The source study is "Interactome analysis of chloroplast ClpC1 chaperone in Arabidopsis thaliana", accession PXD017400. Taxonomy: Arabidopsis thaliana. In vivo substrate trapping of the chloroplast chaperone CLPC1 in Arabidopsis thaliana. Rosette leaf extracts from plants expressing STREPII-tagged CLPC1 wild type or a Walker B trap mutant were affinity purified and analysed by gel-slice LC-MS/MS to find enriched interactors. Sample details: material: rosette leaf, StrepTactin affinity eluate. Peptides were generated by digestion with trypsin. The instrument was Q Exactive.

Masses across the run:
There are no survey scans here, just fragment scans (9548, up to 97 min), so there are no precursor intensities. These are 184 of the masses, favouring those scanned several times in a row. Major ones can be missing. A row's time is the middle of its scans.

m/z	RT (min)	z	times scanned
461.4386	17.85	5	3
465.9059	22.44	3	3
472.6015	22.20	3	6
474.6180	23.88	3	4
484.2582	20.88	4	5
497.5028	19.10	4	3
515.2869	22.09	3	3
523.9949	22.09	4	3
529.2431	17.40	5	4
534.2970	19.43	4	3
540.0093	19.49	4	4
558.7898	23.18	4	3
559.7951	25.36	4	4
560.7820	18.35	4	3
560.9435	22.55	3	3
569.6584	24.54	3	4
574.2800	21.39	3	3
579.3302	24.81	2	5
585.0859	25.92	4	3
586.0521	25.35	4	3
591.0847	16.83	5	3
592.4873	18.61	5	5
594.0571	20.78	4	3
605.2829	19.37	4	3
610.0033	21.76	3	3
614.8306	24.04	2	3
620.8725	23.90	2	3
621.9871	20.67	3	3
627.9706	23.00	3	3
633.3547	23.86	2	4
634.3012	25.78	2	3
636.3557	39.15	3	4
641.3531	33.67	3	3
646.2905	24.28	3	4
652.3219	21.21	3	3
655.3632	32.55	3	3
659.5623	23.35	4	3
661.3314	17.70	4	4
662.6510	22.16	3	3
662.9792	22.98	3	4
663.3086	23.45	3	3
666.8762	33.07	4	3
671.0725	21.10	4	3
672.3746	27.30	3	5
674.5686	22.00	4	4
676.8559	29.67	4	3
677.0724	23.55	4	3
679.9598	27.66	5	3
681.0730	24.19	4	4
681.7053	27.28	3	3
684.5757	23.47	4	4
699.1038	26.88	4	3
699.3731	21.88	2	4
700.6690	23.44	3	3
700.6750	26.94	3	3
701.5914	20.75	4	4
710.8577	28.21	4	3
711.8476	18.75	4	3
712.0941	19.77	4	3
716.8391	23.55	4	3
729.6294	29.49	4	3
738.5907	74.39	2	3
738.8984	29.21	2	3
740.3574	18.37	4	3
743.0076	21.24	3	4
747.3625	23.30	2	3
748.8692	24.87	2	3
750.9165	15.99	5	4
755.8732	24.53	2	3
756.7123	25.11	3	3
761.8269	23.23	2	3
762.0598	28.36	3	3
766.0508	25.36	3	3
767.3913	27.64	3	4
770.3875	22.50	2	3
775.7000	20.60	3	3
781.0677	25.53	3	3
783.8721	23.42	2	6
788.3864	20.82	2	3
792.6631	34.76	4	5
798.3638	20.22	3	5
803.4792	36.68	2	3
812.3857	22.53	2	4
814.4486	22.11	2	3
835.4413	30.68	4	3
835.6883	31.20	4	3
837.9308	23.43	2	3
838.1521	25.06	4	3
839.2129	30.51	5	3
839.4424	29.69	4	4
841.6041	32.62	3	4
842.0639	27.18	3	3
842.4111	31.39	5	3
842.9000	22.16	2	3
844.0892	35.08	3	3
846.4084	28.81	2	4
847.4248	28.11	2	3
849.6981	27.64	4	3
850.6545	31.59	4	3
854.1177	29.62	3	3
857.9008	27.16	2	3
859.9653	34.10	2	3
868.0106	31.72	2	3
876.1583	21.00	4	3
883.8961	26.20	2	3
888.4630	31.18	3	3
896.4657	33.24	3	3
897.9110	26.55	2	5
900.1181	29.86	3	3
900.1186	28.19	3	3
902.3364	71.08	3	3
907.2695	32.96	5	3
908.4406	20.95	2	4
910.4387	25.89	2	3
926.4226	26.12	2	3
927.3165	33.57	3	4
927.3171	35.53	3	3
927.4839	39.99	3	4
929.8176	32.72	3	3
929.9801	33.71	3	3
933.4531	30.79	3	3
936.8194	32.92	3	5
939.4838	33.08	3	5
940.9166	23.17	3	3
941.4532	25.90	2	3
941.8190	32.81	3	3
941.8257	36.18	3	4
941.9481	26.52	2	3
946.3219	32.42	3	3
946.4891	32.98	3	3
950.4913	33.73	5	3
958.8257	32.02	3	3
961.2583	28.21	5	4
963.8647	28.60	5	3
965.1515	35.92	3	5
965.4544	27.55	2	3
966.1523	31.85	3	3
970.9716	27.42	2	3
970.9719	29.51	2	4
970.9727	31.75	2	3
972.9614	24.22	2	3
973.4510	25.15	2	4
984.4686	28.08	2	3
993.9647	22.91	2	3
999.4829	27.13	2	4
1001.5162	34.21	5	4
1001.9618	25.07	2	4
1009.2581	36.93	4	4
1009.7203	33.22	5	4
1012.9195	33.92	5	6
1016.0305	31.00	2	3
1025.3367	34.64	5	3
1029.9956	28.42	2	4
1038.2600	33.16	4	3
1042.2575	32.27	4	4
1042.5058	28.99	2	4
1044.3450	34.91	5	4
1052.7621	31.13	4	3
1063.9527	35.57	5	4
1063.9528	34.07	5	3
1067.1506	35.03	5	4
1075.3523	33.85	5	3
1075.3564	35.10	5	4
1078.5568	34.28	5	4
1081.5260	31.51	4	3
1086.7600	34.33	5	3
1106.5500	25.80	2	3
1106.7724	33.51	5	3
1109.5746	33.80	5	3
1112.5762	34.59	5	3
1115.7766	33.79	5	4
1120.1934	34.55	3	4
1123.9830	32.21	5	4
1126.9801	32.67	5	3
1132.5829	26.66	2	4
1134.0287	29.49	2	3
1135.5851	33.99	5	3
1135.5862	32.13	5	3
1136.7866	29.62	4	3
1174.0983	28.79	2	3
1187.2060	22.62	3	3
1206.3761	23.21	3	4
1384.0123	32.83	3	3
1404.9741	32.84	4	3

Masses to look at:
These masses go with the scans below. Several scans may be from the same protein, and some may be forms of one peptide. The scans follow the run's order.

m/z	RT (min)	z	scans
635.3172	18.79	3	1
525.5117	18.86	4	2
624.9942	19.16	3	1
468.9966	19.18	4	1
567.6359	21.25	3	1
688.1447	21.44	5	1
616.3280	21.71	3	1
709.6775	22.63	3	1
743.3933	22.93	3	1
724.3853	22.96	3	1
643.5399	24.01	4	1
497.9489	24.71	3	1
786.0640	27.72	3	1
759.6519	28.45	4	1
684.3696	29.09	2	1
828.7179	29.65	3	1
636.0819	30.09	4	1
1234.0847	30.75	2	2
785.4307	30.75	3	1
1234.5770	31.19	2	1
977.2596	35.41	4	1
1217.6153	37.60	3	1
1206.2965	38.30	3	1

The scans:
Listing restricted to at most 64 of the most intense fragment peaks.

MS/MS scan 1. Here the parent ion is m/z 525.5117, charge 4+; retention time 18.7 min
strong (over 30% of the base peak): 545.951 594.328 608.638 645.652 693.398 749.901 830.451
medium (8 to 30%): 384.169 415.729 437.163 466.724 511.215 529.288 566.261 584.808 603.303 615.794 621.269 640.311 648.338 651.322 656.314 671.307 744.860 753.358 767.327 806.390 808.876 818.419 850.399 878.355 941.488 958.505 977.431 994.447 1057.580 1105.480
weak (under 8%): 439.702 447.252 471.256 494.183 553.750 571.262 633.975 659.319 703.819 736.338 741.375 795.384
Ions assigned: 415.729 = y7 2+, 447.252 = y4, 529.288 = y9 2+, 545.951 = y14 3+, 571.262 = b10 2+, 584.808 = y10-NH3 2+, 594.328 = y5, 608.638 = y16 3+, 648.338 = y11-H2O 2+, 651.322 = y17 3+, 693.398 = y6, 703.819 = b12 2+, 741.375 = y13-NH3 2+, 749.901 = y13 2+, 753.358 = b13 2+, 818.419 = y14 2+, 830.451 = y7, 941.488 = y8-NH3, 958.505 = y8, 1057.580 = y9
Top hit: FQGMHGQQQVQHVFQTAK (confidence 99%)

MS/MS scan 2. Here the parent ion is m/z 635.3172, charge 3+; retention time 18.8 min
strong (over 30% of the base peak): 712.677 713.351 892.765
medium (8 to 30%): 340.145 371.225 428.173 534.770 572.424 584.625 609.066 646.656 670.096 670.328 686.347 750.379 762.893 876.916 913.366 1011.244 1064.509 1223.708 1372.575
Ions assigned: no assignments
Top hit: unidentified

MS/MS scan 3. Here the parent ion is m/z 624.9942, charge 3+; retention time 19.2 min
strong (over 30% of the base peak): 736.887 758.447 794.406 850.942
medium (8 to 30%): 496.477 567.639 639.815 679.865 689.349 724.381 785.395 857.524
Ions assigned: 679.865 = y12 2+, 736.887 = y13 2+, 758.447 = y7, 785.395 = y14-H2O 2+, 794.406 = y14 2+, 850.942 = y15 2+, 857.524 = y8
Top hit: ATLDNDEEKVGADIVKR (confidence 90%)

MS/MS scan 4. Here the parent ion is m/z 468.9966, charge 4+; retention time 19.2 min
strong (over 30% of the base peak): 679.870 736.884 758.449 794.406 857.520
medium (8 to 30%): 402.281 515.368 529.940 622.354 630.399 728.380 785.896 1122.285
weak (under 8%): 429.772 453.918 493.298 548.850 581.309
The same neutral mass as scan 3, at another charge and at about the same time. The peaks in common include scan 3's y7, y8, y12 2+, y13 2+ and y14 2+.
Ions assigned: 402.281 = y3, 515.368 = y4, 529.940 = y14 3+, 622.354 = y11 2+, 630.399 = y5, 679.870 = y12 2+, 728.380 = y13-NH3 2+, 736.884 = y13 2+, 758.449 = y7, 785.896 = b15 2+, 794.406 = y14 2+, 857.520 = y8
Top hit: ATLDNDEEKVGADIVKR (confidence 99%)

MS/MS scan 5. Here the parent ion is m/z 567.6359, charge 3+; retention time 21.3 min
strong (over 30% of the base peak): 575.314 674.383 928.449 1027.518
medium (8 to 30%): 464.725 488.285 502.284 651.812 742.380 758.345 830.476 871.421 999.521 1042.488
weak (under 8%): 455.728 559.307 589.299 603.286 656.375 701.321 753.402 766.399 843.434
Ions assigned: 455.728 = b9-H2O 2+, 464.725 = b9 2+, 488.285 = y4, 575.314 = y5, 656.375 = y6-H2O, 674.383 = y6, 742.380 = b7, 830.476 = y8, 843.434 = a8, 871.421 = b8, 928.449 = b9, 999.521 = a10, 1027.518 = b10
Top hit: AVTRQDAEGVVSAELR (confidence 90%)

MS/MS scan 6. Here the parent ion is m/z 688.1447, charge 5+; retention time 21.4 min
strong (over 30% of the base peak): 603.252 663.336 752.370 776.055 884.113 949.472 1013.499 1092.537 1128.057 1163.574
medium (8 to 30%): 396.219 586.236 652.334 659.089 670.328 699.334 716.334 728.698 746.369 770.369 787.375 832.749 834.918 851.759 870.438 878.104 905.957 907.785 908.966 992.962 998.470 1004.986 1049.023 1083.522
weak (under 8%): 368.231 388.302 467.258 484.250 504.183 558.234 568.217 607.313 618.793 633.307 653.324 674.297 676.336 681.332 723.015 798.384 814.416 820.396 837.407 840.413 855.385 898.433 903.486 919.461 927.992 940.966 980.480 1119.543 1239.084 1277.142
Ions assigned: 467.258 = internal PGGIAA, 504.183 = b5, 586.236 = b6-NH3, 603.252 = b6, 633.307 = y17 3+, 652.334 = y11 2+, 716.334 = b7, 728.698 = y20 3+, 752.370 = y21 3+, 776.055 = y22 3+, 787.375 = b8, 832.749 = y24 3+, 834.918 = y14 2+, 851.759 = y25 3+, 870.438 = y15 2+, 884.113 = y26 3+, 903.486 = y7, 905.957 = y16 2+, 907.785 = y27 3+, 940.966 = y17-NH3 2+, 949.472 = y17 2+, 980.480 = b11-H2O, 998.470 = b11, 1004.986 = y18-NH3 2+, 1013.499 = y18 2+, 1049.023 = y19 2+, 1083.522 = y20-H2O 2+, 1092.537 = y20 2+, 1119.543 = y21-NH3 2+, 1128.057 = y21 2+, 1163.574 = y22 2+, 1277.142 = y25 2+
Top hit: AC(cam)GTNVIAPGGIAASAQSAANHNATIDRDEDKIK (confidence 99%)

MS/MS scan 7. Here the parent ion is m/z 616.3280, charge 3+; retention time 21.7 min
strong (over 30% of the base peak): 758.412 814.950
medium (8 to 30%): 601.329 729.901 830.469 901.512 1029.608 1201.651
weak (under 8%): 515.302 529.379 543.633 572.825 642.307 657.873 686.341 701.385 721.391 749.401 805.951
Ions assigned: 515.302 = y9 2+, 529.379 = y4, 543.633 = y16 3+, 572.825 = y10 2+, 601.329 = y11 2+, 657.873 = y12 2+, 701.385 = y13 2+, 721.391 = y14-NH3 2+, 729.901 = y14 2+, 749.401 = y15-H2O 2+, 758.412 = y15 2+, 805.951 = y16-H2O 2+, 814.950 = y16 2+, 830.469 = y7, 901.512 = y8, 1029.608 = y9, 1201.651 = y11
Top hit: SMIGGSLGDKAGEDLKLR (confidence 99%)

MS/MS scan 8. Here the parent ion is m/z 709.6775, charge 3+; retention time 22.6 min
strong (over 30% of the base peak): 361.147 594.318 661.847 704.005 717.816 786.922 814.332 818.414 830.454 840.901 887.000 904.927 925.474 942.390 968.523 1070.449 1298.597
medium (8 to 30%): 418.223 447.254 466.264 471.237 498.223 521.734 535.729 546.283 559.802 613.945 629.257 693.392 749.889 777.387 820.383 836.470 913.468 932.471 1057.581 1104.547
Against scan 1, this peptide measures about 27.99 Da heavier. The peaks in common include scan 1's y4, y5, y6, y7, y9, y13 2+ and y14 2+. Moved by the same mass, divided by the ion's charge: that scan's b12 2+ to 717.816.
Ions assigned: 361.147 = b3, 447.254 = y4, 471.237 = y8-NH3 2+, 535.729 = b9 2+, 594.318 = y5, 629.257 = b5, 693.392 = y6, 704.005 = p-NH3 3+, 717.816 = b12 2+, 749.889 = y13 2+, 814.332 = b7, 818.414 = y14 2+, 830.454 = y7, 840.901 = b14 2+, 904.927 = b15 2+, 942.390 = b8, 1057.581 = y9, 1070.449 = b9
Top hit: (fo)-FQGMHGQQQVQHVFQTAK (confidence 85%)

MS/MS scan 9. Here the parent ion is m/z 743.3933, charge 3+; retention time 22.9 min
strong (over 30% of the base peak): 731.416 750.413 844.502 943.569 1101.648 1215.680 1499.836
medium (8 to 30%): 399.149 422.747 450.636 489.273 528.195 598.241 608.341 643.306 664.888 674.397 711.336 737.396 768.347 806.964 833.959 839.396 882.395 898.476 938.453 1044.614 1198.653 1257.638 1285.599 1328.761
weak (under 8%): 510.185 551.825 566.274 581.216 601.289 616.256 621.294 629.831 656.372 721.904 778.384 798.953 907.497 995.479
Ions assigned: 399.149 = b4-NH3, 422.747 = y7 2+, 489.273 = y4, 528.195 = b5-NH3, 598.241 = b6-H2O, 608.341 = y11 2+, 616.256 = b6, 656.372 = y5-H2O, 664.888 = y12 2+, 674.397 = y5, 711.336 = b7-H2O, 721.904 = y13 2+, 731.416 = y6, 737.396 = p-H2O 3+, 750.413 = y14 2+, 768.347 = b8-H2O, 806.964 = y15 2+, 833.959 = y16-NH3 2+, 844.502 = y7, 882.395 = b9-H2O, 898.476 = y17-NH3 2+, 943.569 = y8, 995.479 = b10-H2O, 1044.614 = y9, 1101.648 = y10, 1198.653 = y11-NH3, 1215.680 = y11, 1285.599 = b13, 1328.761 = y12, 1499.836 = y14
Top hit: QSAEEAIGNLNGTVIGK(cam)NTVR (confidence 90%)

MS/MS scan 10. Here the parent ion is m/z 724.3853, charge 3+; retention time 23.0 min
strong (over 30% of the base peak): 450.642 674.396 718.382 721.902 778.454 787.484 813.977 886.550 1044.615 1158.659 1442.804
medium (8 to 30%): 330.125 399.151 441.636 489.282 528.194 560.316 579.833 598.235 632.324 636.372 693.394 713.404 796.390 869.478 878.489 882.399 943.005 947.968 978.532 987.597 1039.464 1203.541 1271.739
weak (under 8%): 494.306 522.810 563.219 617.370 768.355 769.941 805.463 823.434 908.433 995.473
Compared with scan 9, this peptide measures about 57.02 Da lighter. Shared peaks include that scan's y4. Shifted by that mass: scan 9's y5 to 617.370, y6 to 674.396, y7 to 787.484, y8 to 886.550, y9 to 987.597.
Ions assigned: 399.151 = b4-NH3, 489.282 = y4, 494.306 = y9 2+, 522.810 = y10 2+, 528.194 = b5-NH3, 579.833 = y11 2+, 617.370 = y5, 636.372 = y12 2+, 674.396 = y6, 693.394 = y13 2+, 713.404 = y14-NH3 2+, 718.382 = p-H2O 3+, 721.902 = y14 2+, 768.355 = b8-H2O, 769.941 = y15-NH3 2+, 778.454 = y15 2+, 787.484 = y7, 805.463 = y16-NH3 2+, 813.977 = y16 2+, 869.478 = y17-H2O 2+, 878.489 = y17 2+, 882.399 = b9-H2O, 886.550 = y8, 943.005 = y18 2+, 978.532 = y19 2+, 987.597 = y9, 995.473 = b10-H2O, 1044.615 = y10, 1158.659 = y11, 1271.739 = y12, 1442.804 = y14
Top hit: QSAEEAIGNLNGTVIGKNTVR (confidence 99%)

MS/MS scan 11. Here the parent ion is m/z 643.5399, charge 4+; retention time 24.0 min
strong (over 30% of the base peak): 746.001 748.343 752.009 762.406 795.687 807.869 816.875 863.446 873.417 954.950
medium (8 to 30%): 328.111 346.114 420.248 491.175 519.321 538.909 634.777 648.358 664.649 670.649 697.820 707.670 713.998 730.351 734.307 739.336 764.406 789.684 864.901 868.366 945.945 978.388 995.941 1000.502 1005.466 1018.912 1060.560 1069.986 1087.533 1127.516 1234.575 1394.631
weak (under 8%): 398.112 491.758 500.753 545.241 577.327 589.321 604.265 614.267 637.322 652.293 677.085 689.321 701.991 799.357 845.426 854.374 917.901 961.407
Ions assigned: 420.248 = y4, 491.758 = y9-H2O 2+, 500.753 = y9 2+, 519.321 = y5, 648.358 = y6, 670.649 = y17 3+, 689.321 = y12-NH3 2+, 697.820 = y12 2+, 739.336 = y13-H2O 2+, 748.343 = y13 2+, 752.009 = y19 3+, 762.406 = y7, 795.687 = y20 3+, 807.869 = y14-H2O 2+, 816.875 = y14 2+, 845.426 = y8-H2O, 863.446 = y8, 864.901 = y15-NH3 2+, 873.417 = y15 2+, 945.945 = y16-H2O 2+, 954.950 = y16 2+, 1000.502 = y9, 1005.466 = y17 2+, 1069.986 = y18 2+, 1087.533 = y10, 1127.516 = y19 2+, 1394.631 = y12
Top hit: WMDETYLHTC(cam)FSHTNEVSSVK (confidence 99%)

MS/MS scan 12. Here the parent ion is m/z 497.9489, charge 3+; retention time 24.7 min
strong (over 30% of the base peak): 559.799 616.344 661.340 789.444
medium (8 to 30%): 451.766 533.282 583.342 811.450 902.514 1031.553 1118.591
Ions assigned: 451.766 = y7 2+, 533.282 = y4, 559.799 = y9 2+, 616.344 = y10 2+, 661.340 = y5, 789.444 = y6, 902.514 = y7, 1031.553 = y8, 1118.591 = y9
Top hit: FIISEIKQNFPR (confidence 99%)

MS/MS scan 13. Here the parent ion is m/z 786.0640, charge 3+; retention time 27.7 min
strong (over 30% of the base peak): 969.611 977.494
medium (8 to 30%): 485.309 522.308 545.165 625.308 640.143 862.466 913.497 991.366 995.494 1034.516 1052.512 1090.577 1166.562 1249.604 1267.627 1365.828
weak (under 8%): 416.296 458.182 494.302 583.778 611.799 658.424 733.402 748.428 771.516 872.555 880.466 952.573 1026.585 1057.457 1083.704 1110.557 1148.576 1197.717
Ions assigned: 416.296 = y3, 485.309 = y8 2+, 545.165 = b5-H2O, 658.424 = y5, 771.516 = y6, 872.555 = y7, 952.573 = y8-NH3, 969.611 = y8, 991.366 = b9, 1197.717 = y10, 1365.828 = y12
Top hit: EGDNM(ox)VEEAPADIPTLLELKR (confidence 90%)

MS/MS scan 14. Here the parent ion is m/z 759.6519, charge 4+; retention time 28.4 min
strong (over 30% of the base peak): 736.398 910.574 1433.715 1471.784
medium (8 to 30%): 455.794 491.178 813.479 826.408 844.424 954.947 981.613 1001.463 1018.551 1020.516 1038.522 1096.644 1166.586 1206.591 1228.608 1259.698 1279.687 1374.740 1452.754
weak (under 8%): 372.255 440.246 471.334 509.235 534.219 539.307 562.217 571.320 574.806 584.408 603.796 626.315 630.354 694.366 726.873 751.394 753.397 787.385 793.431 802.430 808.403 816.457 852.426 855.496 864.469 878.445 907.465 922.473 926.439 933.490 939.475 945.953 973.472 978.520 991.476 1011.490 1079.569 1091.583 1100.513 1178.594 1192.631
Ions assigned: 372.255 = y3, 455.794 = y8 2+, 471.334 = y4, 491.178 = internal PDYD, 562.217 = internal PDYDA, 584.408 = y5, 603.796 = b12-H2O 2+, 626.315 = b7-H2O, 630.354 = y11 2+, 736.398 = y13 2+, 910.574 = y8, 981.613 = y9, 1020.516 = b11-H2O, 1038.522 = b11, 1096.644 = y10, 1206.591 = b12-H2O, 1259.698 = y11, 1374.740 = y12, 1433.715 = b14-H2O, 1471.784 = y13
Top hit: EGVSTAVSHGLWLNIPDYDAPTQLVKPK (confidence 90%)

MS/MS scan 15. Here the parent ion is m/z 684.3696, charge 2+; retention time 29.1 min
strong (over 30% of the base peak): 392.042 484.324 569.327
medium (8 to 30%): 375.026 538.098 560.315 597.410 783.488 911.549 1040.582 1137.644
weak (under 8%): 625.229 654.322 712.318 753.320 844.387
Ions assigned: 484.324 = y4, 560.315 = y9-H2O 2+, 569.327 = y9 2+, 597.410 = y5, 654.322 = internal PEQWI, 753.320 = b6-H2O, 783.488 = y6, 911.549 = y7, 1040.582 = y8, 1137.644 = y9
Top hit: ETPEQWIPVLR (confidence 99%)

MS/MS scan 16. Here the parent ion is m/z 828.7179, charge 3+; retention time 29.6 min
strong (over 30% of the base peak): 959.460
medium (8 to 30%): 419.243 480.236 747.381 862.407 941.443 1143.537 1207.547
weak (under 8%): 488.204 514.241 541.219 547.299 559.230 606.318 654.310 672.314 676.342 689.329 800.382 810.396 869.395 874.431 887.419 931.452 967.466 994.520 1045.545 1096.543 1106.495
Ions assigned: 419.243 = y3, 480.236 = y8 2+, 488.204 = b5, 541.219 = b6-H2O, 547.299 = y4, 559.230 = b6, 654.310 = b7-H2O, 672.314 = b7, 676.342 = y5, 747.381 = y6, 800.382 = b8, 862.407 = y7, 869.395 = b9-H2O, 887.419 = b9, 941.443 = y8-H2O, 959.460 = y8, 1106.495 = y9, 1207.547 = y10
Top hit: SAAEEALQSFSGVTM(ox)PN(deam)AEQPFR (confidence 99%)

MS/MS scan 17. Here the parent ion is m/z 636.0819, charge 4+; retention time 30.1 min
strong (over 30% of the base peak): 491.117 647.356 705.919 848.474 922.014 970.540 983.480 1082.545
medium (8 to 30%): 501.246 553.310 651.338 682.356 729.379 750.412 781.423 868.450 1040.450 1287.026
Ions assigned: 553.310 = y4, 682.356 = y5, 781.423 = y6, 868.450 = y7, 983.480 = y8, 1082.545 = y9
Top hit: LGWTYRPLEETLVDSVESYRK (confidence 90%)

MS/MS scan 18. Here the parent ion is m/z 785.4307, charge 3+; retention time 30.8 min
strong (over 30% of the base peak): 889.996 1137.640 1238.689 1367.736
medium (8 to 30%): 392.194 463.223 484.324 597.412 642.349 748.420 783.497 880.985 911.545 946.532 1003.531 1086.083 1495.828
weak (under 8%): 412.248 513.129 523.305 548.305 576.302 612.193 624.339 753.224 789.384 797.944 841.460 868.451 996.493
Compared with scan 15, the neutral mass is about 986.55 Da heavier. The peaks in common include that scan's y4, y5, y6, y7 and y9.
Ions assigned: 463.223 = b4, 484.324 = y4, 548.305 = a5, 576.302 = b5, 597.412 = y5, 642.349 = internal PSVKET, 748.420 = y12 2+, 783.497 = y6, 797.944 = y13 2+, 841.460 = y14 2+, 880.985 = y15-H2O 2+, 889.996 = y15 2+, 911.545 = y7, 946.532 = y16 2+, 1137.640 = y9, 1238.689 = y10, 1367.736 = y11, 1495.828 = y12
Top hit: AIYDIPSVKETPEQWIPVLR (confidence 99%)

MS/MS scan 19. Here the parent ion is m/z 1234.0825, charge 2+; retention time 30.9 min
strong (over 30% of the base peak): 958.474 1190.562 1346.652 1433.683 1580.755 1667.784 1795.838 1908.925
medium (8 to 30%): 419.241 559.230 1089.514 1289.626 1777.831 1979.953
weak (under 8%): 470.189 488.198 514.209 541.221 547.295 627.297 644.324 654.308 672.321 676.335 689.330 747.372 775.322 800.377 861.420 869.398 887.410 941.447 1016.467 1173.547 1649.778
Compared with scan 16, the neutral mass is about 16.98 Da lighter. Recurring here: scan 16's b6, b7, b8, b9, y3, y4, y5 and y6. Moved by the same mass: that scan's y9 to 1089.514, y10 to 1190.562.
Ions assigned: 419.241 = y3, 470.189 = b5-H2O, 488.198 = b5, 541.221 = b6-H2O, 547.295 = y4, 559.230 = b6, 644.324 = a7, 654.308 = b7-H2O, 672.321 = b7, 676.335 = y5, 747.372 = y6, 800.377 = b8, 861.420 = y7, 869.398 = b9-H2O, 887.410 = b9, 941.447 = y8-NH3, 958.474 = y8, 1016.467 = b10-H2O, 1089.514 = y9, 1190.562 = y10, 1289.626 = y11, 1346.652 = y12, 1433.683 = y13, 1580.755 = y14, 1649.778 = y15-H2O, 1667.784 = y15, 1777.831 = y16-H2O, 1795.838 = y16, 1908.925 = y17, 1979.953 = y18
Top hit: SAAEEALQSFSGVTMPNAEQPFR (confidence 99%)

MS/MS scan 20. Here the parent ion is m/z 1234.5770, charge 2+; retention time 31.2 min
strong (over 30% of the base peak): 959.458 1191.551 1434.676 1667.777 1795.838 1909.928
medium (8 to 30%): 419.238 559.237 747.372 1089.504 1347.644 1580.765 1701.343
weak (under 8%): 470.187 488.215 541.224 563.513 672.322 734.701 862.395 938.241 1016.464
Compared with scan 19, this peptide measures about 0.99 Da heavier. Recurring here: scan 19's b6, b7, y3 and y6. Shifted by that mass: scan 19's y7 to 862.395, y8 to 959.458, y10 to 1191.551, y12 to 1347.644, y13 to 1434.676.
Ions assigned: 419.238 = y3, 470.187 = b5-H2O, 541.224 = b6-H2O, 559.237 = b6, 672.322 = b7, 747.372 = y6, 862.395 = y7, 959.458 = y8, 1016.464 = b10-H2O, 1191.551 = y10, 1347.644 = y12, 1434.676 = y13, 1909.928 = y17
Top hit: SAAEEALQSFSGVTMPN(deam)AEQPFR (confidence 90%)

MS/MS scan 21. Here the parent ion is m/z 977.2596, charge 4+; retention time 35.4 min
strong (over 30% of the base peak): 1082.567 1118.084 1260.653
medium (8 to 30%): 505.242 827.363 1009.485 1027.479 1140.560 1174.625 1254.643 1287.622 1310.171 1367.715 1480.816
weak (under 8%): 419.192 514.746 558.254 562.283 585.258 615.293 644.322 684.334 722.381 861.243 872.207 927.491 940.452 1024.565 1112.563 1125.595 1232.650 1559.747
Ions assigned: 419.192 = internal FVGD, 505.242 = b10-H2O 2+, 558.254 = b5, 562.283 = b11-NH3 2+, 615.293 = b6, 644.322 = b12 2+, 827.363 = b8, 940.452 = b9, 1009.485 = b10-H2O, 1024.565 = y9, 1027.479 = b10, 1082.567 = y20 2+, 1112.563 = a11, 1118.084 = y21 2+, 1125.595 = y10, 1140.560 = b11, 1174.625 = y22 2+, 1254.643 = y11, 1260.653 = y24 2+, 1287.622 = b12, 1310.171 = y25 2+, 1367.715 = y12, 1480.816 = y13
Top hit: RASENGPDLSIFVGDLAPDVSDAVLLETFAGRYPSVK (confidence 90%)

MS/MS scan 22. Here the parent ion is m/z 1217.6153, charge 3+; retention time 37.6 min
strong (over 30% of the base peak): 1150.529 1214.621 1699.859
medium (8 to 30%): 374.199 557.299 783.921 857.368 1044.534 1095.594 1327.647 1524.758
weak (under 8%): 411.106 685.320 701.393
Ions assigned: 557.299 = y5, 857.368 = b8, 1150.529 = b11, 1214.621 = y11, 1699.859 = y15
Top hit: SPTQEANEPPVPIYIVTDPFQLPADFLNPSPEK (confidence 60%)

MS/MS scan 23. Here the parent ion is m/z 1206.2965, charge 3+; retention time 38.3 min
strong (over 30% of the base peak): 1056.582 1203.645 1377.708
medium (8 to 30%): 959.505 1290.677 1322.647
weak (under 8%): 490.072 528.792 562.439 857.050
Ions assigned: 528.792 = y10 2+, 1056.582 = y10, 1203.645 = y11, 1290.677 = y12, 1377.708 = y13
Top hit: ALQLPDYPDQKDVDSVLQTLSSFPPIVFAGEAR (confidence 60%)

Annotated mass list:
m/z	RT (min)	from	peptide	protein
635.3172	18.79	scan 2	unknown	-
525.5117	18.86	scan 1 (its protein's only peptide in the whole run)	FQGMHGQQQVQHVFQTAK	SESA5 (rests on one peptide)
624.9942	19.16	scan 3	ATLDNDEEKVGADIVKR	CPN60B1
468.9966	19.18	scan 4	ATLDNDEEKVGADIVKR	CPN60B1
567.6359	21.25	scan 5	AVTRQDAEGVVSAELR	RAB28
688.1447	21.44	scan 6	AC(cam)GTNVIAPGGIAASAQSAANHNATIDRDEDKIK	RAB28
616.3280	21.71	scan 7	SMIGGSLGDKAGEDLKLR	RPN5A
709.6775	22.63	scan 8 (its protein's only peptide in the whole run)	(fo)-FQGMHGQQQVQHVFQTAK	SESA5 (rests on one peptide)
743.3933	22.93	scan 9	QSAEEAIGNLNGTVIGK(cam)NTVR	RBP47A
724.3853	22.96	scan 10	QSAEEAIGNLNGTVIGKNTVR	RBP47A
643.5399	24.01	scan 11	WMDETYLHTC(cam)FSHTNEVSSVK	RBP47A
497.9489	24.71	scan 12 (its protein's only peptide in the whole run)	FIISEIKQNFPR	EBP1 (rests on one peptide)
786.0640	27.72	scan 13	EGDNM(ox)VEEAPADIPTLLELKR	RPN5A
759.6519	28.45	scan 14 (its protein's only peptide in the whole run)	EGVSTAVSHGLWLNIPDYDAPTQLVKPK	RGP2 (or a close relative) (rests on one peptide)
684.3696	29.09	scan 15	ETPEQWIPVLR	RPN5A
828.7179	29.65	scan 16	SAAEEALQSFSGVTM(ox)PN(deam)AEQPFR	RBP47A
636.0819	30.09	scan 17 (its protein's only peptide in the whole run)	LGWTYRPLEETLVDSVESYRK	CRL1 (rests on one peptide)
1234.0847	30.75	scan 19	SAAEEALQSFSGVTMPNAEQPFR	RBP47A
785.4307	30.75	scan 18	AIYDIPSVKETPEQWIPVLR	RPN5A
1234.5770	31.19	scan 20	SAAEEALQSFSGVTMPN(deam)AEQPFR	RBP47A
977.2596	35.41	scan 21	RASENGPDLSIFVGDLAPDVSDAVLLETFAGRYPSVK	RBP47A
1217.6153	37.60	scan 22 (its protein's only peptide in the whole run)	SPTQEANEPPVPIYIVTDPFQLPADFLNPSPEK (uncertain)	3'-5' exonuclease domain-containing protein / K homology domain-containing protein / KH domain-containing protein (A0A654EXC5), if the peptide is right (rests on one peptide)
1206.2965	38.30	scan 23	ALQLPDYPDQKDVDSVLQTLSSFPPIVFAGEAR (uncertain)	DHS2, if the peptide is right

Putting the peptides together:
- Scans 5 and 6: 2 peptides of Late embryogenesis abundant protein 31 (RAB28, Q9LJ97). These scans cover residues 169-202 and 219-234 of its 262 residues.
- Scans 7, 13, 15 and 18: 4 peptides of 26S proteasome non-ATPase regulatory subunit 12 homolog A (RPN5A, Q9FIB6). These scans cover residues 194-214, 239-258 and 323-340 of its 442 residues.
- Scans 9, 10, 11, 16, 19, 20 and 21: 4 peptides of Polyadenylate-binding protein RBP47A (RBP47A, F4I3B3). These scans cover residues 129-149, 171-193, 205-241 and 373-393 of its 445 residues.